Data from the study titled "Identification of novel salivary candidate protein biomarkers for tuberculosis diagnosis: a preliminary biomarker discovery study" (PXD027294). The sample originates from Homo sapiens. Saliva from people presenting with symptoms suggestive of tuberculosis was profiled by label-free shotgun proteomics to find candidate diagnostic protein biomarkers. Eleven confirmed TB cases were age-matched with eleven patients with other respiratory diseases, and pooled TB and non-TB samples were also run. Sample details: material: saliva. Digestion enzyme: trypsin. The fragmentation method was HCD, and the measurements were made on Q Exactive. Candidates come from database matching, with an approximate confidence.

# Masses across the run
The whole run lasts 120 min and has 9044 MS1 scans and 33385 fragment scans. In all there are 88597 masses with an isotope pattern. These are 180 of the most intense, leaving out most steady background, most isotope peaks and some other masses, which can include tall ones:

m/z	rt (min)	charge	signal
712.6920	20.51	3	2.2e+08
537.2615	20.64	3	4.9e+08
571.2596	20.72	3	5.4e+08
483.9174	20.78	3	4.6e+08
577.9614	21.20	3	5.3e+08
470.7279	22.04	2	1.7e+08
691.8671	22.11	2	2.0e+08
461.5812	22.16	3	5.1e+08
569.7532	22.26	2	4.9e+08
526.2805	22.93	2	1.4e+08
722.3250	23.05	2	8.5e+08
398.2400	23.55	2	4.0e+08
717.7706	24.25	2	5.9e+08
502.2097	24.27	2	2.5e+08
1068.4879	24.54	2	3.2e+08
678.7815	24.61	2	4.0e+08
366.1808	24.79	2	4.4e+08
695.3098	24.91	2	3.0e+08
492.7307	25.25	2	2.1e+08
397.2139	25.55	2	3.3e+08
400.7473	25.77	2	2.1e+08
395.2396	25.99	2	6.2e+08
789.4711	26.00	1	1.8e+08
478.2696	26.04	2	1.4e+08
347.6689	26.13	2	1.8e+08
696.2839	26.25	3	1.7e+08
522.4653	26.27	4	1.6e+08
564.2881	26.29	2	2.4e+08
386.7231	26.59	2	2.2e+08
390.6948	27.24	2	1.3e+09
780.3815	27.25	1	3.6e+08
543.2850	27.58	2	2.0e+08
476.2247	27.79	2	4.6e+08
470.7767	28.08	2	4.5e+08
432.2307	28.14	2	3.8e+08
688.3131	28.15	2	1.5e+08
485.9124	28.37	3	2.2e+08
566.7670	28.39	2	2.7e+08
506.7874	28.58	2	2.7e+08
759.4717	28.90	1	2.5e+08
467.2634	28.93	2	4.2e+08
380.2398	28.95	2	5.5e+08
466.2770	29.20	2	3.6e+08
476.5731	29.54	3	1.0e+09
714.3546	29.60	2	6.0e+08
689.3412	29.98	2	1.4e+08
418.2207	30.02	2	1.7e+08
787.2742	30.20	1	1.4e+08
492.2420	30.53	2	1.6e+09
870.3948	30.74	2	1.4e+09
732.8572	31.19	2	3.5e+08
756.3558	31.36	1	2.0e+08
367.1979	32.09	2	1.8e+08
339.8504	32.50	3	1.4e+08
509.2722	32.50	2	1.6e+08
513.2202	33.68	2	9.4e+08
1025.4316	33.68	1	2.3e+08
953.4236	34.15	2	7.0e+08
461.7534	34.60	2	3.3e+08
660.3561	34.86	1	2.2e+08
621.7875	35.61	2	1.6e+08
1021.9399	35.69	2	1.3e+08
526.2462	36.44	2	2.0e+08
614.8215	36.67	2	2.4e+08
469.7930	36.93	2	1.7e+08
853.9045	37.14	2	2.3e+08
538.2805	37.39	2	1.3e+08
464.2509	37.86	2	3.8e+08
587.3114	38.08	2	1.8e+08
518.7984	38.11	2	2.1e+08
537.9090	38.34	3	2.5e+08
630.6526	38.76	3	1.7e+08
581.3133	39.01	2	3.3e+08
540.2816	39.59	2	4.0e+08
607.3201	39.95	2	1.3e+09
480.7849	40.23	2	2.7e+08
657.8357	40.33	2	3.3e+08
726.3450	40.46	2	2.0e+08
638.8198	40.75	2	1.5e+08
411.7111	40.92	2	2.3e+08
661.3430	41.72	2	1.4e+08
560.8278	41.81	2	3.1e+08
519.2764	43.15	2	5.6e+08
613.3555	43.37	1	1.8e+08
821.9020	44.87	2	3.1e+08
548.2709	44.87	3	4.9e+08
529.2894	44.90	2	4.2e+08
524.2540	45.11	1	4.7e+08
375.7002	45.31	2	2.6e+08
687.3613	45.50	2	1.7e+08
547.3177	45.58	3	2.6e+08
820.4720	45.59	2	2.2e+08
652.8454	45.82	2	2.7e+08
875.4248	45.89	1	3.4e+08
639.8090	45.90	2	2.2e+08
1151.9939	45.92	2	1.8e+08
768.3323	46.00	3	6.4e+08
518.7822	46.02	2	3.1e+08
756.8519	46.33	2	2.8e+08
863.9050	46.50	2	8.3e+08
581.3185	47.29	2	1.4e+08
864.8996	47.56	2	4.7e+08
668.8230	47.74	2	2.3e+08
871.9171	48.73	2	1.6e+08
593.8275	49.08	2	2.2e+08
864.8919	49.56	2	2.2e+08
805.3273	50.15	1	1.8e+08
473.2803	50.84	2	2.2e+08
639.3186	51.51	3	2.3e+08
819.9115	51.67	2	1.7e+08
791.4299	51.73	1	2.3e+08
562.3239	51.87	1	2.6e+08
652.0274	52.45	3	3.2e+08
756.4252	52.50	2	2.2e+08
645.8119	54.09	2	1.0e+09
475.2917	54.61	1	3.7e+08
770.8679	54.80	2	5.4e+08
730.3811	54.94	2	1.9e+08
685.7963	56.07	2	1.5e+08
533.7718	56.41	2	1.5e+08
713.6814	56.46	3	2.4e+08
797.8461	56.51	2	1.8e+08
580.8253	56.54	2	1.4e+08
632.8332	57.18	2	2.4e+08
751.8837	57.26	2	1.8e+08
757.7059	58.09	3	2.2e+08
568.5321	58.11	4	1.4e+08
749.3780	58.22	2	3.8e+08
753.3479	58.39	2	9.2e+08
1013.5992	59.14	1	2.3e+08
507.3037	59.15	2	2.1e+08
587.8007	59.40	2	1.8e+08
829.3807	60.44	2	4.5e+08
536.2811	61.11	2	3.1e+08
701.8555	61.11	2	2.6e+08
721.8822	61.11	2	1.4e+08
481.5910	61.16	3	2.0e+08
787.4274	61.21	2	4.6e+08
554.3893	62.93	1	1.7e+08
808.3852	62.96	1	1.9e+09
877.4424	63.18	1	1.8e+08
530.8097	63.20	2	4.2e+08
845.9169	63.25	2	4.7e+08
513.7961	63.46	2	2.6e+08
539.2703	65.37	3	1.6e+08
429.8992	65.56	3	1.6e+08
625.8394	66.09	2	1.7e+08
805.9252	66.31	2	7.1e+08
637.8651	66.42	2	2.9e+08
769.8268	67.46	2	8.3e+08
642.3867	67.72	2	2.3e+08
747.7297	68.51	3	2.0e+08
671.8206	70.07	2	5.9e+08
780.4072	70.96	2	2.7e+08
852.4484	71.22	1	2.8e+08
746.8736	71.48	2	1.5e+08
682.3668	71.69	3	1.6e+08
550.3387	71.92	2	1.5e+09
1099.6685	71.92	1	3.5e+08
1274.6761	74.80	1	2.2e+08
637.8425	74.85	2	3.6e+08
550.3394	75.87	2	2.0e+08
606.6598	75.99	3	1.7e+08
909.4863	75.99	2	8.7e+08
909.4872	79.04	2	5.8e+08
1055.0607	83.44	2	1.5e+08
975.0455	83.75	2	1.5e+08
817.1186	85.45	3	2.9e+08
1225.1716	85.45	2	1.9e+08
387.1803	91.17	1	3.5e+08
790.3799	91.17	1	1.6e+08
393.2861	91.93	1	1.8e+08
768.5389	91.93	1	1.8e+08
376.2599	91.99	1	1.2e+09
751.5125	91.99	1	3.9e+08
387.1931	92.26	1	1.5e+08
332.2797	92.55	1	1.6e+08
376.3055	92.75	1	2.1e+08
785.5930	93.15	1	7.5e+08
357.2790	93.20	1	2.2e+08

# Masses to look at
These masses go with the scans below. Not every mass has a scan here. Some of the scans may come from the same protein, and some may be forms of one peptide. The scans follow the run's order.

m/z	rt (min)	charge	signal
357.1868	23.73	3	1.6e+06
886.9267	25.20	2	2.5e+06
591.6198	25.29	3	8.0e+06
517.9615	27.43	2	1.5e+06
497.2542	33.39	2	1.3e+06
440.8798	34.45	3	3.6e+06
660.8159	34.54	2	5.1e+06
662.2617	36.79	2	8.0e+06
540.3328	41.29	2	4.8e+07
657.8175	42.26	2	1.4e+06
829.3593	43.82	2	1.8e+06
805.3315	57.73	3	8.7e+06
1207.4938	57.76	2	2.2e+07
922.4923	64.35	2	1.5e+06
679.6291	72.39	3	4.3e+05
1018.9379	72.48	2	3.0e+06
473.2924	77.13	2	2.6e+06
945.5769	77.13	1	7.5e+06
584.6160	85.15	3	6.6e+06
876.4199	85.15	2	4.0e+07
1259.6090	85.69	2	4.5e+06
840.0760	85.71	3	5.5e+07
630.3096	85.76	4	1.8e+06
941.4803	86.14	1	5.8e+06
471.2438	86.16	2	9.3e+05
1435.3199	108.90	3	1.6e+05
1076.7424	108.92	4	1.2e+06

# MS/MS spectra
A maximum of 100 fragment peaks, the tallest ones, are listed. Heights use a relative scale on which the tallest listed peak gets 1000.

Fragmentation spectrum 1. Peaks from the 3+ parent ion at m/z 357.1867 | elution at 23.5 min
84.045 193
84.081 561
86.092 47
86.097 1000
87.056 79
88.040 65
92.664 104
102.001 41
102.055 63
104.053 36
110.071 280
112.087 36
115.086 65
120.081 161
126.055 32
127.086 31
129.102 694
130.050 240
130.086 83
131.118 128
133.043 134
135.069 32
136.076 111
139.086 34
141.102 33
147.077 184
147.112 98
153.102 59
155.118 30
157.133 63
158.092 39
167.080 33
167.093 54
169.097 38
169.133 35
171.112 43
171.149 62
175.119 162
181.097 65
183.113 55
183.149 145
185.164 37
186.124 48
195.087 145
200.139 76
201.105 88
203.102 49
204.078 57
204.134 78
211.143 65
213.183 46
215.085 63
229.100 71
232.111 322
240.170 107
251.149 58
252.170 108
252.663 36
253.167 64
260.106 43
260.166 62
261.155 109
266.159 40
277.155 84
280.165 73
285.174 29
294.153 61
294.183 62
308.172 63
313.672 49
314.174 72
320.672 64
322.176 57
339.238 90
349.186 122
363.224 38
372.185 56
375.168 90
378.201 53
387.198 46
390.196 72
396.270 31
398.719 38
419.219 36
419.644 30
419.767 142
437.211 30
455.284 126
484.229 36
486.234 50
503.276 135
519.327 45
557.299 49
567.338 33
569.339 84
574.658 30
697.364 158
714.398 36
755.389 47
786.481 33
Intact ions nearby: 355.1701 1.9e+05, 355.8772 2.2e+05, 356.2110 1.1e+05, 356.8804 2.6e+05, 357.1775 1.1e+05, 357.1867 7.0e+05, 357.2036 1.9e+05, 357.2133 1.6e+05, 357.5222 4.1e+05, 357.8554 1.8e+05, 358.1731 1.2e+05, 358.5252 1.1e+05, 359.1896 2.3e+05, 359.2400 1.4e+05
Candidates:
1. LC[+57.0215]VGHLEGGK (99%)
Fragment ions: 147.112 -> y1, 204.134 -> y2, 261.155 -> y3, 390.196 -> y4, 503.276 -> y5, 320.672 -> y6++, 697.364 -> y7, 349.186 -> y7++, 398.719 -> y8++, 129.102 -> y1-H2O, 130.086 -> y1-NH3, 186.124 -> y2-H2O, 372.185 -> y4-H2O, 294.153 -> internal VGH, 308.172 -> internal GHL, 437.211 -> internal GHLE, 84.045 -> immonium E-H2O, 84.081 -> immonium K-NH3, 86.097 -> immonium L/I, 102.055 -> immonium E, 110.071 -> immonium H, 133.043 -> immonium C(cam)

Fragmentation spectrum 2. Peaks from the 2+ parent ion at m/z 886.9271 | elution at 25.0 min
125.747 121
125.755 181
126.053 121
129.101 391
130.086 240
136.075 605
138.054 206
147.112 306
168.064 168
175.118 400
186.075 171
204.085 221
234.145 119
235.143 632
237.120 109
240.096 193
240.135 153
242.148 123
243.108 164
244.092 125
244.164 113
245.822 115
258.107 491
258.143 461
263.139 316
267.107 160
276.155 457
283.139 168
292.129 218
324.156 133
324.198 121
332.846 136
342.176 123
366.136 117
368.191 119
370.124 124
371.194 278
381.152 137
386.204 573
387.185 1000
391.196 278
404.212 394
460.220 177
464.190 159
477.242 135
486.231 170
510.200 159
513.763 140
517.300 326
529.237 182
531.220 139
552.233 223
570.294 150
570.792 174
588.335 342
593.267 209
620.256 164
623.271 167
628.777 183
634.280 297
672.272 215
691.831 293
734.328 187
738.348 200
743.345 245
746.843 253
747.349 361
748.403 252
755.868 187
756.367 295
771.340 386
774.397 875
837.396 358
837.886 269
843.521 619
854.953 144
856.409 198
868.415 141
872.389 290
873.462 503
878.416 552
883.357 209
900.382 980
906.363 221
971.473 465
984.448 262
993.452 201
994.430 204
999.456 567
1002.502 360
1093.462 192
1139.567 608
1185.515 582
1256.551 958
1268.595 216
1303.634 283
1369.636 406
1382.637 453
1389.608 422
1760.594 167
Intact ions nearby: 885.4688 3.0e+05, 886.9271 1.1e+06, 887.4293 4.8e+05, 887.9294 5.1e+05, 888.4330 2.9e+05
Candidates:
1. VYQNEHEVGEAIQEK (99%)
Fragment ions: 147.112 -> y1, 276.155 -> y2, 404.212 -> y3, 517.300 -> y4, 588.335 -> y5, 774.397 -> y7, 873.462 -> y8, 1002.502 -> y9, 1139.567 -> y10, 570.294 -> y10++, 1268.595 -> y11, 1382.637 -> y12, 691.831 -> y12++, 755.868 -> y13++, 837.396 -> y14++, 263.139 -> b2, 391.196 -> b3, 634.280 -> b5, 771.340 -> b6, 900.382 -> b7, 999.456 -> b8, 1185.515 -> b10, 593.267 -> b10++, 1256.551 -> b11, 628.777 -> b11++, 1369.636 -> b12, 129.101 -> y1-H2O, 130.086 -> y1-NH3, 258.143 -> y2-H2O, 386.204 -> y3-H2O, 387.185 -> y3-NH3, 746.843 -> y13-H2O++, 747.349 -> y13-NH3++, 883.357 -> b7-NH3, 620.256 -> b11-NH3++, 235.143 -> a2, 743.345 -> a6, 872.389 -> a7, 878.416 -> parent-NH3++, 240.096 -> internal QE-H2O, 242.148 -> internal IQ, 243.108 -> internal QN, 244.092 -> internal NE, 258.107 -> internal QE, 267.107 -> internal EH, 292.129 -> internal YQ, 371.194 -> internal IQE, 381.152 -> internal NEH, 136.075 -> immonium Y, 570.792 -> y10++ iso1, 756.367 -> y13++ iso1

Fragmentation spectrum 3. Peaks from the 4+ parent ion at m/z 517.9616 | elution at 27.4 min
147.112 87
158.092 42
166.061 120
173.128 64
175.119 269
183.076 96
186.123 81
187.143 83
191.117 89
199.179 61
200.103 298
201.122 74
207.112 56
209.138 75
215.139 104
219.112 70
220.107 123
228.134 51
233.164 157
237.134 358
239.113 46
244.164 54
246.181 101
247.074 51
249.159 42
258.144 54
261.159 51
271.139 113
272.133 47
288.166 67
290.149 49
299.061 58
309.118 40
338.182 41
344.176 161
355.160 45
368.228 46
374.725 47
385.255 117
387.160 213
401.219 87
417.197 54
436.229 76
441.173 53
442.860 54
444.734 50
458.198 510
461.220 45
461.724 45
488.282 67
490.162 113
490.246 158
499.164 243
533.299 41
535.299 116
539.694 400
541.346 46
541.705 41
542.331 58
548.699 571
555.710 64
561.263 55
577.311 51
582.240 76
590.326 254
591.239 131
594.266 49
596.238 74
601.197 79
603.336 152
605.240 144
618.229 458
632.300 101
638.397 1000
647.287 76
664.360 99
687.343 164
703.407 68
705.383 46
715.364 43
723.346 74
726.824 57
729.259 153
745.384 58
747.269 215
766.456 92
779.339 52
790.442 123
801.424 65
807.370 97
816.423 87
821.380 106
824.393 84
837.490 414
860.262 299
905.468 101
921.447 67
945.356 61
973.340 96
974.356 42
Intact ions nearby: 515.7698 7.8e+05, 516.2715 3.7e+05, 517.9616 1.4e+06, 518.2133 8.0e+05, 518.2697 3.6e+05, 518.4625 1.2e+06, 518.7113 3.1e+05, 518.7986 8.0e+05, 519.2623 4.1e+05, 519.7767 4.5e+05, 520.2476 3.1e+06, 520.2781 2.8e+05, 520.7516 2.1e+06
Candidates:
1. VHTEC[+57.0215]C[+57.0215]HGDLLEC[+57.0215]AD[-18.0106]DR (45%)
2. VHTEC[+57.0215]C[+57.0215]HGDLLEC[+57.0215]ADD[-18.0106]R (45%)
Fragment ions, assuming the first: 175.119 -> y1, 290.149 -> y2, 387.160 -> y3, 458.198 -> y4, 618.229 -> y5, 747.269 -> y6, 237.134 -> b2, 338.182 -> b3, 548.699 -> b9++, 605.240 -> b10++, 158.092 -> y1-NH3, 272.133 -> y2-H2O, 441.173 -> y4-NH3, 601.197 -> y5-NH3, 729.259 -> y6-H2O, 539.694 -> b9-H2O++, 596.238 -> b10-H2O++, 209.138 -> a2

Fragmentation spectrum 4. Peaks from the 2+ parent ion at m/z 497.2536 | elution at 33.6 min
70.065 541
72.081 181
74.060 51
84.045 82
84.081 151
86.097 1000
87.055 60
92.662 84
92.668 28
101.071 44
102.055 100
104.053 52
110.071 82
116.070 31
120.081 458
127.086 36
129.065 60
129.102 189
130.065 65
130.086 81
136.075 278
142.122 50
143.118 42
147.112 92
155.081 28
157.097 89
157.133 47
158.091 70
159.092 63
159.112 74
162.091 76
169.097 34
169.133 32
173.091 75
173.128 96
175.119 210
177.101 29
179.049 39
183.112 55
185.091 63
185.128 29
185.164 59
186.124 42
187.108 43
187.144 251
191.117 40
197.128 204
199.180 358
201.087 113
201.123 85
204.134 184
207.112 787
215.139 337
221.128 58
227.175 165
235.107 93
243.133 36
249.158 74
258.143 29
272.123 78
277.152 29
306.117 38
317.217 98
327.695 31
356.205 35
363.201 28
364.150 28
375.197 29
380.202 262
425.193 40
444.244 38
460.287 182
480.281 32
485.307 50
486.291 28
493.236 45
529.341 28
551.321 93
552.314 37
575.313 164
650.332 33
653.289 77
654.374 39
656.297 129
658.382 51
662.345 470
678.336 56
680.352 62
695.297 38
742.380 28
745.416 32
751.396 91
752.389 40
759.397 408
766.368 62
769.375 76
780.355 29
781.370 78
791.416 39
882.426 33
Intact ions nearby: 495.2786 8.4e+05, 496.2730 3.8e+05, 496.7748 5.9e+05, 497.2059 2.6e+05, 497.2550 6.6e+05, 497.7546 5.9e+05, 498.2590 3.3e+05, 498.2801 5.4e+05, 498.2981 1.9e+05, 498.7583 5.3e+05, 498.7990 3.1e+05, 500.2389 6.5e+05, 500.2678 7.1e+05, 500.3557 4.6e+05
Candidates:
1. SFPSDATLR (99%)
Fragment ions: 175.119 -> y1, 460.287 -> y4, 575.313 -> y5, 662.345 -> y6, 759.397 -> y7, 380.202 -> y7++, 235.107 -> b2, 158.091 -> y1-NH3, 207.112 -> a2, 155.081 -> internal AT-H2O, 157.097 -> internal PS-CO, 173.091 -> internal AT, 185.091 -> internal PS, 187.144 -> internal TL-CO, 197.128 -> internal TL-H2O, 215.139 -> internal TL, 70.065 -> immonium P, 74.060 -> immonium T, 86.097 -> immonium L/I, 120.081 -> immonium F

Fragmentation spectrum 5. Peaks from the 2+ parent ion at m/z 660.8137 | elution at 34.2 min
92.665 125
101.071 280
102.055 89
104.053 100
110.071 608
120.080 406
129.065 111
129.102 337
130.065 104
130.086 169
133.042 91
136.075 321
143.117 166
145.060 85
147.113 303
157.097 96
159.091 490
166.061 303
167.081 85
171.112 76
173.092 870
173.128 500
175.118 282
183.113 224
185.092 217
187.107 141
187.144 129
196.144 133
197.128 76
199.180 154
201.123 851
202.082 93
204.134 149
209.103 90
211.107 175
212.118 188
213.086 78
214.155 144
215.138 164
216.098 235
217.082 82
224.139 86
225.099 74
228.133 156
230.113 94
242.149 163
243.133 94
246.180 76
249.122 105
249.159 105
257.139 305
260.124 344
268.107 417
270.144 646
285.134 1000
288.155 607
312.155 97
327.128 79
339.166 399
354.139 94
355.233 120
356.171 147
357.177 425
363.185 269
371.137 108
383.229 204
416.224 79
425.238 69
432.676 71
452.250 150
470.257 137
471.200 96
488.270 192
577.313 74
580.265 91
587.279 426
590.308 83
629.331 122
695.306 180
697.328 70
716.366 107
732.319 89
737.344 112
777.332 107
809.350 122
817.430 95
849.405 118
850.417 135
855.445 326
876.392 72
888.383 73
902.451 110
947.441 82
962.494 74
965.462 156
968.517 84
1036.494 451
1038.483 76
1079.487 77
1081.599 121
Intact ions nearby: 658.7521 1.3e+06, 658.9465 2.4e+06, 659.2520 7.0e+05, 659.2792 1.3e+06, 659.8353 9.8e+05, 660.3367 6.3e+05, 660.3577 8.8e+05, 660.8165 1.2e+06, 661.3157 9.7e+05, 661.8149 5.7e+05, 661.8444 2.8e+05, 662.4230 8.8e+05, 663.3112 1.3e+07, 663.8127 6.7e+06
Candidates:
1. FHADIC[+57.0215]TLSEK (99%)
Fragment ions: 147.113 -> y1, 363.185 -> y3, 577.313 -> y5, 737.344 -> y6, 850.417 -> y7, 965.462 -> y8, 1036.494 -> y9, 587.279 -> y10++, 285.134 -> b2, 356.171 -> b3, 471.200 -> b4, 129.102 -> y1-H2O, 130.086 -> y1-NH3, 947.441 -> y8-H2O, 257.139 -> a2, 102.055 -> immonium E, 110.071 -> immonium H, 120.080 -> immonium F, 133.042 -> immonium C(cam)

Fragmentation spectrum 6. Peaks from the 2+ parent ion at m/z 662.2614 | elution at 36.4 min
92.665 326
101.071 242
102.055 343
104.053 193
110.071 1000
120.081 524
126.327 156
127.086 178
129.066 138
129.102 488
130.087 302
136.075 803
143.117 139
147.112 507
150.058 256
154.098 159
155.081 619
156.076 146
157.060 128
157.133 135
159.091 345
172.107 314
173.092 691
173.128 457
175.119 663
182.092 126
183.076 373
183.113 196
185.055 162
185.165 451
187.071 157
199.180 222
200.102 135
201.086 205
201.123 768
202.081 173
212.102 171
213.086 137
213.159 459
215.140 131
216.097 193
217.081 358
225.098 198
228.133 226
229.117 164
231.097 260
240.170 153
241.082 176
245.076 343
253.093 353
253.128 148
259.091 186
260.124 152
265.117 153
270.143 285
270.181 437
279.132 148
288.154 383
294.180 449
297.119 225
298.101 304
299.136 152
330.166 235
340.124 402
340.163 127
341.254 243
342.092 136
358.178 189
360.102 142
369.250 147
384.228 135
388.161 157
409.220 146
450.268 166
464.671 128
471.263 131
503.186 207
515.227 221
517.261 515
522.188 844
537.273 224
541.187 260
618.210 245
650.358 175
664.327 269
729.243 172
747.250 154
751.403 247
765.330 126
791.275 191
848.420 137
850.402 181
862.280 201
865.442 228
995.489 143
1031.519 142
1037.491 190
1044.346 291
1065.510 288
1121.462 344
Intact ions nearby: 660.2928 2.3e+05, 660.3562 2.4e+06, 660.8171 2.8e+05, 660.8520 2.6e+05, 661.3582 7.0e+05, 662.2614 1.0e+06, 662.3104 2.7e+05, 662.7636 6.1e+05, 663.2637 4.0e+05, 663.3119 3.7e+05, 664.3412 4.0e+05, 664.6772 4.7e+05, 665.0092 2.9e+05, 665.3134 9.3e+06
Candidates:
1. QADEDYSHDLM (60%)
Fragment ions: 150.058 -> y1, 515.227 -> y4, 765.330 -> y6, 200.102 -> b2, 182.092 -> b2-H2O, 183.076 -> b2-NH3, 297.119 -> b3-H2O, 298.101 -> b3-NH3, 541.187 -> b5-H2O, 791.275 -> b7-H2O, 464.671 -> b8-H2O++, 1044.346 -> b9-NH3, 522.188 -> b9-H2O++, 101.071 -> a1, 172.107 -> a2, 340.124 -> internal SHD, 342.092 -> internal DED-H2O, 360.102 -> internal DED, 388.161 -> internal YSH, 503.186 -> internal DYSH, 102.055 -> immonium E, 104.053 -> immonium M, 110.071 -> immonium H, 136.075 -> immonium Y

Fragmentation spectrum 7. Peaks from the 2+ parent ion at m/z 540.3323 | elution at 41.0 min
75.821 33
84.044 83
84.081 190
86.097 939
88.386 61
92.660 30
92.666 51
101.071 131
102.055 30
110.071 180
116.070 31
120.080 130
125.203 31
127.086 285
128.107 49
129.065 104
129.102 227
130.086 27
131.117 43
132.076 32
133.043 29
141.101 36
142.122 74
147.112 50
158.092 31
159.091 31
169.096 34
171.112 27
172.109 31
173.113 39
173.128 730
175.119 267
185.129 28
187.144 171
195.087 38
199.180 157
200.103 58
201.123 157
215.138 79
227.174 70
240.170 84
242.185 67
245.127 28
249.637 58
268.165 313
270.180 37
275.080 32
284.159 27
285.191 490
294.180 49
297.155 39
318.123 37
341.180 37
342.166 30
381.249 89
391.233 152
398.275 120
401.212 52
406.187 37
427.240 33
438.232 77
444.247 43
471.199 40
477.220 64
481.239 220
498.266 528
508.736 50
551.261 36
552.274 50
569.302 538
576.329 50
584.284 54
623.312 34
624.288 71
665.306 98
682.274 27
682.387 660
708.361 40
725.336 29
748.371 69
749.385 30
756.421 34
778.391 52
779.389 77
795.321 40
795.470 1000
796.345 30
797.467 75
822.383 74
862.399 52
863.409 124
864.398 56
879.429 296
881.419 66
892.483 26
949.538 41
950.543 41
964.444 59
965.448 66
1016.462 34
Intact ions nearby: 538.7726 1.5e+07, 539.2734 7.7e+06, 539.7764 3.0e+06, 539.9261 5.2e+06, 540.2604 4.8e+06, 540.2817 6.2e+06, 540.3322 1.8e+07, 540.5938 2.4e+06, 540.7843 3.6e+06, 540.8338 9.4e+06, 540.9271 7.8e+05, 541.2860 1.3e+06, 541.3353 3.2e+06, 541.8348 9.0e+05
Candidates: no peptide assigned

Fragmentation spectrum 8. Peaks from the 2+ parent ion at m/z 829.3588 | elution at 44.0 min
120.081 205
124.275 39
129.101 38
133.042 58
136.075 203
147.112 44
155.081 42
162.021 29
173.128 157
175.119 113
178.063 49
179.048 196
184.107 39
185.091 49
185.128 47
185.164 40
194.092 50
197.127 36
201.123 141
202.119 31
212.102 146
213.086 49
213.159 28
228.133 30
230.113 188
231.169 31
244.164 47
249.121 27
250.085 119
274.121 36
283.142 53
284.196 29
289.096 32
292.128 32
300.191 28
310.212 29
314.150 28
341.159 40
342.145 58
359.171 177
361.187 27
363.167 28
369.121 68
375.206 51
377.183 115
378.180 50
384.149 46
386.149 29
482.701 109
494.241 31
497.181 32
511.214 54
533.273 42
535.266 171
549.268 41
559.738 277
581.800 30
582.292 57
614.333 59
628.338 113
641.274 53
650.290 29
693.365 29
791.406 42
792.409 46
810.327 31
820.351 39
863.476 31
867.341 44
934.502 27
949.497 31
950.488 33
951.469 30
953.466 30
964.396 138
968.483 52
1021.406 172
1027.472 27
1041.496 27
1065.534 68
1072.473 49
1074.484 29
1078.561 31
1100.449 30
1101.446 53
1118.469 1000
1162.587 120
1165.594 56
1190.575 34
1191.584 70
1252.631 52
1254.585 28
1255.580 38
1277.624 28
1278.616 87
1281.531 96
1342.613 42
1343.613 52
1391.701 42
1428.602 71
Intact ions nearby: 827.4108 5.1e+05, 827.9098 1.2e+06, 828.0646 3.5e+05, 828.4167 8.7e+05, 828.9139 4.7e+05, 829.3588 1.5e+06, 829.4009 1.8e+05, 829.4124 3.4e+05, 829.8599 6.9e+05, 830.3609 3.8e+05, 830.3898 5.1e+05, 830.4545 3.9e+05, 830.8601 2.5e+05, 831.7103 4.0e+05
Candidates:
1. QTFYPGPGC[+57.0215]DSLC[+57.0215]R (99%)
Fragment ions: 175.119 -> y1, 535.266 -> y4, 650.290 -> y5, 810.327 -> y6, 867.341 -> y7, 964.396 -> y8, 482.701 -> y8++, 1021.406 -> y9, 511.214 -> y9++, 1118.469 -> y10, 559.738 -> y10++, 1281.531 -> y11, 641.274 -> y11++, 1428.602 -> y12, 230.113 -> b2, 377.183 -> b3, 1100.449 -> y10-H2O, 1101.446 -> y10-NH3, 212.102 -> b2-H2O, 213.086 -> b2-NH3, 359.171 -> b3-H2O, 202.119 -> a2, 820.351 -> parent-H2O++, 155.081 -> internal PG, 173.128 -> internal SL-CO, 201.123 -> internal SL, 249.121 -> internal TF, 274.121 -> internal LC[+57.0215], 120.081 -> immonium F, 133.042 -> immonium C(cam), 136.075 -> immonium Y

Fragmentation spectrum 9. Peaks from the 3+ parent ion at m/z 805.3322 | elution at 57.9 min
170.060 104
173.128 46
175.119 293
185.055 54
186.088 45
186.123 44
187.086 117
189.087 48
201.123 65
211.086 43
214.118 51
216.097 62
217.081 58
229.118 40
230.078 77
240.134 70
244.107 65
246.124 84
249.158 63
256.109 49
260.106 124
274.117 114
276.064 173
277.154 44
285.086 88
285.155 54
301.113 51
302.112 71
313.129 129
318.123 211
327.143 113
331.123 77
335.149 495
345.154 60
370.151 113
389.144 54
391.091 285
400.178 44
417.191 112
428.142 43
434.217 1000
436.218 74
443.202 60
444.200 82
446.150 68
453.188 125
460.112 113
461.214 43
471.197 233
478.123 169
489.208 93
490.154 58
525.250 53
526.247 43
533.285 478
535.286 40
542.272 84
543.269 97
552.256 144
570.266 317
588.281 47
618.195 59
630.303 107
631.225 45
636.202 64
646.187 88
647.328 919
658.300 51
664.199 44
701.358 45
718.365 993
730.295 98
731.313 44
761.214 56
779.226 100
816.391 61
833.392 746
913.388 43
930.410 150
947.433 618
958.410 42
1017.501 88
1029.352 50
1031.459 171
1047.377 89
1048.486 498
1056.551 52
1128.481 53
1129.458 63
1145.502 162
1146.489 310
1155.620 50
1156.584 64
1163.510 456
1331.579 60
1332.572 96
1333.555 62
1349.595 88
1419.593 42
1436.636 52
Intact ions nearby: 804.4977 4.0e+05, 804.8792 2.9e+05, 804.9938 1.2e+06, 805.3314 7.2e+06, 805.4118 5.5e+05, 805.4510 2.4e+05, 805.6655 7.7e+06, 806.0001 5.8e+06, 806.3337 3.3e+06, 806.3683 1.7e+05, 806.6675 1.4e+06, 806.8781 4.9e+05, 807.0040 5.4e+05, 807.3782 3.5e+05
Candidates:
1. GSWGTVC[+57.0215]DDSWDTNDANVVC[+57.0215]R (99%)
Fragment ions: 175.119 -> y1, 335.149 -> y2, 434.217 -> y3, 533.285 -> y4, 647.328 -> y5, 718.365 -> y6, 833.392 -> y7, 947.433 -> y8, 1048.486 -> y9, 1163.510 -> y10, 1349.595 -> y11, 489.208 -> b5, 588.281 -> b6, 318.123 -> y2-NH3, 417.191 -> y3-NH3, 630.303 -> y5-NH3, 930.410 -> y8-NH3, 1031.459 -> y9-NH3, 1145.502 -> y10-H2O, 1146.489 -> y10-NH3, 1331.579 -> y11-H2O, 1332.572 -> y11-NH3, 1419.593 -> y12-NH3, 313.129 -> b3-H2O, 370.151 -> b4-H2O, 471.197 -> b5-H2O, 570.266 -> b6-H2O, 730.295 -> b7-H2O, 1047.377 -> b10-H2O, 461.214 -> a5, 173.128 -> internal TV-CO, 186.088 -> internal AN, 186.123 -> internal NV-CO, 189.087 -> internal DT-CO, 201.123 -> internal TV, 214.118 -> internal NV, 216.097 -> internal TN, 217.081 -> internal DT, 230.078 -> internal ND, 244.107 -> internal WG, 246.124 -> internal SW-CO, 256.109 -> internal SW-H2O, 260.106 -> internal VC[+57.0215], 274.117 -> internal SW, 276.064 -> internal C[+57.0215]D, 285.155 -> internal ANV, 301.113 -> internal NDA, 302.112 -> internal WD, 327.143 -> internal WGT-H2O, 331.123 -> internal DTN, 345.154 -> internal WGT, 389.144 -> internal DSW, 391.091 -> internal C[+57.0215]DD, 446.150 -> internal DTND, 478.123 -> internal C[+57.0215]DDS

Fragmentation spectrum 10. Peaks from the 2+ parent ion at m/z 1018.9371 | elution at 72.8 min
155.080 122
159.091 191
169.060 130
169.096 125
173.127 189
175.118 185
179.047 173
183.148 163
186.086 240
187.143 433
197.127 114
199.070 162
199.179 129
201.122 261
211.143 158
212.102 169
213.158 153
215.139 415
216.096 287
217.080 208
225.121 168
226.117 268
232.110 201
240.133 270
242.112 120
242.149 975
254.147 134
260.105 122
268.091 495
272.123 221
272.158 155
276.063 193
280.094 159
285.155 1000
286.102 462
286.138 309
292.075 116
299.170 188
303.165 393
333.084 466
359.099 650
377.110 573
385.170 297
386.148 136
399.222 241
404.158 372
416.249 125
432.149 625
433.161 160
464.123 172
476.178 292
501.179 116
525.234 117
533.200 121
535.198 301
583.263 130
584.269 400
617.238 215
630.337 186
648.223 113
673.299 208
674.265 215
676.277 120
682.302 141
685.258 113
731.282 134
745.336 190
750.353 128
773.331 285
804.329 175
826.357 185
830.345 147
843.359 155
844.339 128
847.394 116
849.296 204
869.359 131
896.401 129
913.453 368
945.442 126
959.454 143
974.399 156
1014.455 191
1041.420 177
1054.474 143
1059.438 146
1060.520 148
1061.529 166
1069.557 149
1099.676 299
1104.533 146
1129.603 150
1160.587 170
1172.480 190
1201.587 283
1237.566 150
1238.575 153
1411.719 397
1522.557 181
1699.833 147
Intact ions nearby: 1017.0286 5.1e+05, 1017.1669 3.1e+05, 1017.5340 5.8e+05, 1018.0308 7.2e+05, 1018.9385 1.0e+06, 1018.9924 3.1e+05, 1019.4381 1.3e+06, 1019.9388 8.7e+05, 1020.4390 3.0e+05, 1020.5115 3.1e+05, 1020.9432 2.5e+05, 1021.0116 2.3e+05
Candidates:
1. DTC[+57.0215]VGDSGGPLMC[+57.0215]DGVLQGV (99%)
Fragment ions: 303.165 -> y3, 416.249 -> y4, 847.394 -> y8, 217.080 -> b2, 377.110 -> b3, 476.178 -> b4, 533.200 -> b5, 648.223 -> b6, 849.296 -> b9, 1059.438 -> b11, 1522.557 -> b15, 285.155 -> y3-H2O, 286.138 -> y3-NH3, 399.222 -> y4-NH3, 199.070 -> b2-H2O, 359.099 -> b3-H2O, 1041.420 -> b11-H2O

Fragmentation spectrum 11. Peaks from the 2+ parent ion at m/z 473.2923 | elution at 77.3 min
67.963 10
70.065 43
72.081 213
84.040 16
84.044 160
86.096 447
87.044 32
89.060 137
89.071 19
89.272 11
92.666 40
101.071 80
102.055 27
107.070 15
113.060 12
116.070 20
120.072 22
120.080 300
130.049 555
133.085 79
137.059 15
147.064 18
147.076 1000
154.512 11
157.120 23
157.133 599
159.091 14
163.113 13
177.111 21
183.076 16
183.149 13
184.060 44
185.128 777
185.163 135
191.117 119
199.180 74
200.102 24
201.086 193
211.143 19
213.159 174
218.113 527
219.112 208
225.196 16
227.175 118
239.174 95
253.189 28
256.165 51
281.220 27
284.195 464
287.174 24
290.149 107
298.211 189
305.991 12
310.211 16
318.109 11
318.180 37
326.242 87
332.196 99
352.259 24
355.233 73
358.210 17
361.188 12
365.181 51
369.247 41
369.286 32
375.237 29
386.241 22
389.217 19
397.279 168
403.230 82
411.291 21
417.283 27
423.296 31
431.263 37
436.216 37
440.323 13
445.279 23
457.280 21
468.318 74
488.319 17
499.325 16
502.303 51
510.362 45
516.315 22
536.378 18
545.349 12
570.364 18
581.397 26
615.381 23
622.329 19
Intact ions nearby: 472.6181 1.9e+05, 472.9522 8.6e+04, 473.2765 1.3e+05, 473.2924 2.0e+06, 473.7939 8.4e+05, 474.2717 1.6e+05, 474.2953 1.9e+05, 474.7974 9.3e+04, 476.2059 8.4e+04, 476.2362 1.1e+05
Candidates:
1. ALVLIAFAQ (99%)
Fragment ions: 147.076 -> y1, 218.113 -> y2, 365.181 -> y3, 436.216 -> y4, 185.128 -> b2, 284.195 -> b3, 397.279 -> b4, 510.362 -> b5, 581.397 -> b6, 130.049 -> y1-NH3, 200.102 -> y2-H2O, 201.086 -> y2-NH3, 157.133 -> a2, 369.286 -> a4, 185.163 -> internal LV-CO, 191.117 -> internal AF-CO, 199.180 -> internal LI-CO, 213.159 -> internal LV, 219.112 -> internal AF, 227.175 -> internal LI, 290.149 -> internal AFA, 298.211 -> internal LIA, 326.242 -> internal LVL, 332.196 -> internal IAF, 403.230 -> internal IAFA, 445.279 -> internal LIAF, 72.081 -> immonium V, 84.044 -> immonium Q-NH3, 86.096 -> immonium L/I, 101.071 -> immonium Q, 120.080 -> immonium F

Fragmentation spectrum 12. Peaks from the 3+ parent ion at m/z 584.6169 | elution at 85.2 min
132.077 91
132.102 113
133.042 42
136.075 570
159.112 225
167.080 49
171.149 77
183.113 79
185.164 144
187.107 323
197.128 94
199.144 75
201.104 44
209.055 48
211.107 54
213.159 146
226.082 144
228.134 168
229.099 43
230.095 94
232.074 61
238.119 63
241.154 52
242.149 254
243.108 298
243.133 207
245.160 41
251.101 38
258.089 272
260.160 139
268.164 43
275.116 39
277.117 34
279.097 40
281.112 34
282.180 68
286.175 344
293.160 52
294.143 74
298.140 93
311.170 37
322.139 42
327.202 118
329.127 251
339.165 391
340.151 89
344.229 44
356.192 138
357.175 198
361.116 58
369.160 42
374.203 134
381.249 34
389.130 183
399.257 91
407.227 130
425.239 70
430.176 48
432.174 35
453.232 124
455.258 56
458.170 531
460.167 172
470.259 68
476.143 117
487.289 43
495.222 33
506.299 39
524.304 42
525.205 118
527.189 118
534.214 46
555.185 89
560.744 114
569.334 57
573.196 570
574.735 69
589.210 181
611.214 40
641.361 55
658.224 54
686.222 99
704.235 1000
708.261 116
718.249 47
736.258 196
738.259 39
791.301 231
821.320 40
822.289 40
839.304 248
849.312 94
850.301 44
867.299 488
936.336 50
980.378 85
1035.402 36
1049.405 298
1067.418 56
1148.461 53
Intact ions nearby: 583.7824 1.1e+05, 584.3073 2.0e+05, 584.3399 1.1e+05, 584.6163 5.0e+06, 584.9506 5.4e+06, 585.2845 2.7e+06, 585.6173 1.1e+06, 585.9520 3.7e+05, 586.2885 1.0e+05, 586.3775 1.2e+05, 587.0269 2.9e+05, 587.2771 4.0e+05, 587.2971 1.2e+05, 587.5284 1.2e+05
Candidates:
1. MPC[+57.0215]AEDYLSVVLNQL (99%)
Fragment ions: 132.102 -> y1, 260.160 -> y2, 374.203 -> y3, 487.289 -> y4, 229.099 -> b2, 389.130 -> b3, 460.167 -> b4, 589.210 -> b5, 704.235 -> b6, 867.299 -> b7, 980.378 -> b8, 1067.418 -> b9, 242.149 -> y2-H2O, 243.133 -> y2-NH3, 356.192 -> y3-H2O, 357.175 -> y3-NH3, 470.259 -> y4-NH3, 569.334 -> y5-NH3, 686.222 -> b6-H2O, 1049.405 -> b9-H2O, 201.104 -> a2, 432.174 -> a4, 839.304 -> a7, 268.164 -> internal SVV-H2O, 286.175 -> internal SVV, 327.202 -> internal VLN, 329.127 -> internal PC[+57.0215]A, 361.116 -> internal C[+57.0215]AE, 399.257 -> internal LSVV, 455.258 -> internal VLNQ, 458.170 -> internal PC[+57.0215]AE, 476.143 -> internal C[+57.0215]AED, 573.196 -> internal PC[+57.0215]AED, 736.258 -> internal PC[+57.0215]AEDY, 133.042 -> immonium C(cam), 136.075 -> immonium Y

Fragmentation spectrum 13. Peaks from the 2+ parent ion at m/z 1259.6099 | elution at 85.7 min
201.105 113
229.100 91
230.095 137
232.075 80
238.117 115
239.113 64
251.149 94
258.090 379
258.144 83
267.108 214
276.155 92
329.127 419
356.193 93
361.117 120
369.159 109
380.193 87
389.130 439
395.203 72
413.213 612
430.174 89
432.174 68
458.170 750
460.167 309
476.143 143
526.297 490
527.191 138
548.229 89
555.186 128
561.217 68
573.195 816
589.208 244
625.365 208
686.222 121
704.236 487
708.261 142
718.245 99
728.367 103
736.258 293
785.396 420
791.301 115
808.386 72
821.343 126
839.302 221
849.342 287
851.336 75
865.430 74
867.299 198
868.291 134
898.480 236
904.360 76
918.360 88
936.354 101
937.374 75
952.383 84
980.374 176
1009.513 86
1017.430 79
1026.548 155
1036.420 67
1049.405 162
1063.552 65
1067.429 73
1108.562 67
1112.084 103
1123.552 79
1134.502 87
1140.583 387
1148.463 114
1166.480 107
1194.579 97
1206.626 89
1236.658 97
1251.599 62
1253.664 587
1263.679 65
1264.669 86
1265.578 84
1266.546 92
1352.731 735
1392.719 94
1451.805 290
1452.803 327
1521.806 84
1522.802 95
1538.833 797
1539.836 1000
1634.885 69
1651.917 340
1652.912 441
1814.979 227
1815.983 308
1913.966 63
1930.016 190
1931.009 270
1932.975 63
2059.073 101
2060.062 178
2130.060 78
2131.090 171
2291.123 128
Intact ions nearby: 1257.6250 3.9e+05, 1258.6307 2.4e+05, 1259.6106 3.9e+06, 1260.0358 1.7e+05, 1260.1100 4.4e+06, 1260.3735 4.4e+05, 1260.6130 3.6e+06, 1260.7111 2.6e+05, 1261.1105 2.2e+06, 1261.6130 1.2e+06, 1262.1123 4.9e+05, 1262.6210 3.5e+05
Against scan 12, this peptide measures about 766.38 Da heavier. Recurring here: that scan's b2, b3, b4, b5, b6, b7 and b8. Shifted by that mass: that scan's y1 to 898.480 (y7 here), y3 to 1140.583 (y9 here), y4 to 1253.664 (y10 here).
Candidates:
1. MPC[+57.0215]AEDYLSVVLNQLC[+57.0215]VLHEK (99%)
Fragment ions: 276.155 -> y2, 413.213 -> y3, 526.297 -> y4, 625.365 -> y5, 785.396 -> y6, 898.480 -> y7, 1140.583 -> y9, 1253.664 -> y10, 1352.731 -> y11, 1451.805 -> y12, 1538.833 -> y13, 1651.917 -> y14, 1814.979 -> y15, 1930.016 -> y16, 229.100 -> b2, 389.130 -> b3, 460.167 -> b4, 589.208 -> b5, 704.236 -> b6, 867.299 -> b7, 980.374 -> b8, 1166.480 -> b10, 258.144 -> y2-H2O, 395.203 -> y3-H2O, 1009.513 -> y8-NH3, 1123.552 -> y9-NH3, 1521.806 -> y13-NH3, 1634.885 -> y14-NH3, 686.222 -> b6-H2O, 1049.405 -> b9-H2O, 1148.463 -> b10-H2O, 201.105 -> a2, 432.174 -> a4, 561.217 -> a5, 839.302 -> a7, 952.383 -> a8, 230.095 -> internal PC[+57.0215]-CO, 232.075 -> internal C[+57.0215]A, 239.113 -> internal HE-CO, 251.149 -> internal LH, 258.090 -> internal PC[+57.0215], 267.108 -> internal HE, 329.127 -> internal PC[+57.0215]A, 356.193 -> internal LNQ, 361.117 -> internal C[+57.0215]AE, 380.193 -> internal LHE, 458.170 -> internal PC[+57.0215]AE, 476.143 -> internal C[+57.0215]AED, 573.195 -> internal PC[+57.0215]AED, 736.258 -> internal PC[+57.0215]AEDY, 1452.803 -> y12 iso1, 1522.802 -> y13-NH3 iso1, 1539.836 -> y13 iso1, 1652.912 -> y14 iso1, 1815.983 -> y15 iso1, 1931.009 -> y16 iso1

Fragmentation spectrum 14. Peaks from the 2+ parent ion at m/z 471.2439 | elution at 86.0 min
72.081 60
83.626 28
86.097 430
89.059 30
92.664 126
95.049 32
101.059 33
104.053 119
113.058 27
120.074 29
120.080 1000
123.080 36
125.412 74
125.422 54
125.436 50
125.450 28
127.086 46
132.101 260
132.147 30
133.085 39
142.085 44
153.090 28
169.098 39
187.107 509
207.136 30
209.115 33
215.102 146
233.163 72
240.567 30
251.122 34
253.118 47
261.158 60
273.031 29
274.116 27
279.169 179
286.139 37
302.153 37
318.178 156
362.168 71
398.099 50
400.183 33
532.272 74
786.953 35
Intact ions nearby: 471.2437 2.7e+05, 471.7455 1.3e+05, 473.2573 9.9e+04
Candidates:
1. DVFLGMFL (95%)
Fragment ions: 132.101 -> y1, 279.169 -> y2, 215.102 -> b2, 362.168 -> b3, 532.272 -> b5, 261.158 -> y2-H2O, 187.107 -> a2, 302.153 -> internal LGM, 318.178 -> internal FLG, 72.081 -> immonium V, 86.097 -> immonium L/I, 104.053 -> immonium M, 120.080 -> immonium F

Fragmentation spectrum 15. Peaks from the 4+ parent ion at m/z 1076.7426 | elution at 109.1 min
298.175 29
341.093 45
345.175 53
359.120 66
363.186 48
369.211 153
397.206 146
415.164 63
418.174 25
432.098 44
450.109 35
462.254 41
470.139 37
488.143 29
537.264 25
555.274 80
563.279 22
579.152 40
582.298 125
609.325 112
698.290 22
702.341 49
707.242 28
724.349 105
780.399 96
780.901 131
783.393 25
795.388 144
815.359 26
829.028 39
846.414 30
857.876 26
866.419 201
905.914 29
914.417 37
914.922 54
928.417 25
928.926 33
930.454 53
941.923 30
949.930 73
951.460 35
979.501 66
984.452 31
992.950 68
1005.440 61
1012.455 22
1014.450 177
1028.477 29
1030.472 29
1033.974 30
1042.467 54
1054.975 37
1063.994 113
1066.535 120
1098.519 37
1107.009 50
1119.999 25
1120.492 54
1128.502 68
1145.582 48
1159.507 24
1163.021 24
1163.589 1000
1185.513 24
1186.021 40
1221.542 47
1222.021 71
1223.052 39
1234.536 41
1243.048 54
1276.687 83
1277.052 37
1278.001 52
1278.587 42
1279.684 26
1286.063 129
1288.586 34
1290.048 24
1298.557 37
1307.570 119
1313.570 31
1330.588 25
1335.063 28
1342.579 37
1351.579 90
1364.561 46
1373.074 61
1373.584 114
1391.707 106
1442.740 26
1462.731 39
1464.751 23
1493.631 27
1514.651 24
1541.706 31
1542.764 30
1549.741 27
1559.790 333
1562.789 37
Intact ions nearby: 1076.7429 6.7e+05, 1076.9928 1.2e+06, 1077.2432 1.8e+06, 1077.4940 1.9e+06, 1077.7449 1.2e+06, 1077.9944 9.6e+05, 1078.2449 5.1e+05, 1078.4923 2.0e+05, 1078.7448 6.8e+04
Candidates:
1. EC[+57.0215]C[+57.0215]EKPLLEK[+43.0058]SHC[+57.0215]IAEVENDEMPADLPSLAADFVESK (85%)
Fragment ions: 363.186 -> y3, 462.254 -> y4, 609.325 -> y5, 724.349 -> y6, 795.388 -> y7, 866.419 -> y8, 979.501 -> y9, 1066.535 -> y10, 1163.589 -> y11, 582.298 -> y11++, 1276.687 -> y12, 1391.707 -> y13, 1462.731 -> y14, 1559.790 -> y15, 780.399 -> y15++, 450.109 -> b3, 579.152 -> b4, 707.242 -> b5, 1030.472 -> b8, 1159.507 -> b9, 1330.588 -> b10, 857.876 -> b13++, 914.417 -> b14++, 949.930 -> b15++, 1014.450 -> b16++, 1063.994 -> b17++, 1128.502 -> b18++, 1185.513 -> b19++, 1243.048 -> b20++, 829.028 -> b20+++, 1307.570 -> b21++, 1373.074 -> b22++, 1514.651 -> b25++, 345.175 -> y3-H2O, 1145.582 -> y11-H2O, 1542.764 -> y15-NH3, 432.098 -> b3-H2O, 1012.455 -> b8-H2O, 1313.570 -> b10-NH3, 905.914 -> b14-NH3++, 1005.440 -> b16-H2O++, 1054.975 -> b17-H2O++, 1119.999 -> b18-NH3++, 1234.536 -> b20-NH3++, 1298.557 -> b21-H2O++, 1364.561 -> b22-NH3++, 298.175 -> internal LPS, 359.120 -> internal END, 369.211 -> internal PSLA, 397.206 -> internal PADL, 415.164 -> internal MPAD, 418.174 -> internal C[+57.0215]EK, 555.274 -> internal PSLAAD, 780.901 -> y15++ iso1, 914.922 -> b14++ iso1, 1120.492 -> b18-NH3++ iso1, 1186.021 -> b19++ iso1, 1373.584 -> b22++ iso1

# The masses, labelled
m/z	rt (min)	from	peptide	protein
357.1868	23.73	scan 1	LC[+57.0215]VGHLEGGK	KLK1
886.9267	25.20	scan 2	VYQNEHEVGEAIQEK	AKR1B10
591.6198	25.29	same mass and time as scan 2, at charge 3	VYQNEHEVGEAIQEK	AKR1B10
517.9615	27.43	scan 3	VHTEC[+57.0215]C[+57.0215]HGDLLEC[+57.0215]AD[-18.0106]DR (site uncertain)	ALB
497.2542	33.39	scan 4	SFPSDATLR	DMBT1
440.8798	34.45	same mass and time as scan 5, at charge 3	FHADIC[+57.0215]TLSEK	ALB
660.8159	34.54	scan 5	FHADIC[+57.0215]TLSEK	ALB
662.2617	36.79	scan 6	QADEDYSHDLM (uncertain)	KLK1, if the peptide is right
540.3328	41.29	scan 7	no label	-
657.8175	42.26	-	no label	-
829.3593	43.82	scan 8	QTFYPGPGC[+57.0215]DSLC[+57.0215]R	FCGBP
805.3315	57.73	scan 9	GSWGTVC[+57.0215]DDSWDTNDANVVC[+57.0215]R	DMBT1
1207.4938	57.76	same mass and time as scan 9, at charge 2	GSWGTVC[+57.0215]DDSWDTNDANVVC[+57.0215]R	DMBT1
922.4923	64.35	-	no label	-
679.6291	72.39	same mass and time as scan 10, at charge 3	DTC[+57.0215]VGDSGGPLMC[+57.0215]DGVLQGV	KLK1
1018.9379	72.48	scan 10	DTC[+57.0215]VGDSGGPLMC[+57.0215]DGVLQGV	KLK1
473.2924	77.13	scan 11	ALVLIAFAQ	ALB
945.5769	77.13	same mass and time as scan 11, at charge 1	ALVLIAFAQ	ALB
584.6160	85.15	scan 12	MPC[+57.0215]AEDYLSVVLNQL	ALB
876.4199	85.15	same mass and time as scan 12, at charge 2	MPC[+57.0215]AEDYLSVVLNQL	ALB
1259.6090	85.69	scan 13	MPC[+57.0215]AEDYLSVVLNQLC[+57.0215]VLHEK	ALB
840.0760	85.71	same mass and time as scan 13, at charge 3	MPC[+57.0215]AEDYLSVVLNQLC[+57.0215]VLHEK	ALB
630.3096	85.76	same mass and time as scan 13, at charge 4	MPC[+57.0215]AEDYLSVVLNQLC[+57.0215]VLHEK	ALB
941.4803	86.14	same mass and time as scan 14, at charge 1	DVFLGMFL	ALB
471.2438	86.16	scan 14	DVFLGMFL	ALB
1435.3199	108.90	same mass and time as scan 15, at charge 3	EC[+57.0215]C[+57.0215]EKPLLEK[+43.0058]SHC[+57.0215]IAEVENDEMPADLPSLAADFVESK	ALB
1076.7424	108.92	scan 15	EC[+57.0215]C[+57.0215]EKPLLEK[+43.0058]SHC[+57.0215]IAEVENDEMPADLPSLAADFVESK	ALB

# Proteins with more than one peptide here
- Scans 1 and 10: 2 peptides of Kallikrein-1 (KLK1, P06870). These scans cover residues 198-227 of its 262 residues. Scan 6 may belong here too.
- Scans 3, 5, 11, 12, 13, 14 and 15: 7 peptides of Albumin (ALB, P02768). These scans cover residues 45-53, 265-281, 301-337, 348-355, 470-490 and 533-543 of its 609 residues.
- Scans 4 and 9: 2 peptides of Scavenger receptor cysteine-rich domain-containing protein DMBT1 (DMBT1, Q9UGM3). These scans cover residues 121-141 and 1876-1884 of its 2413 residues.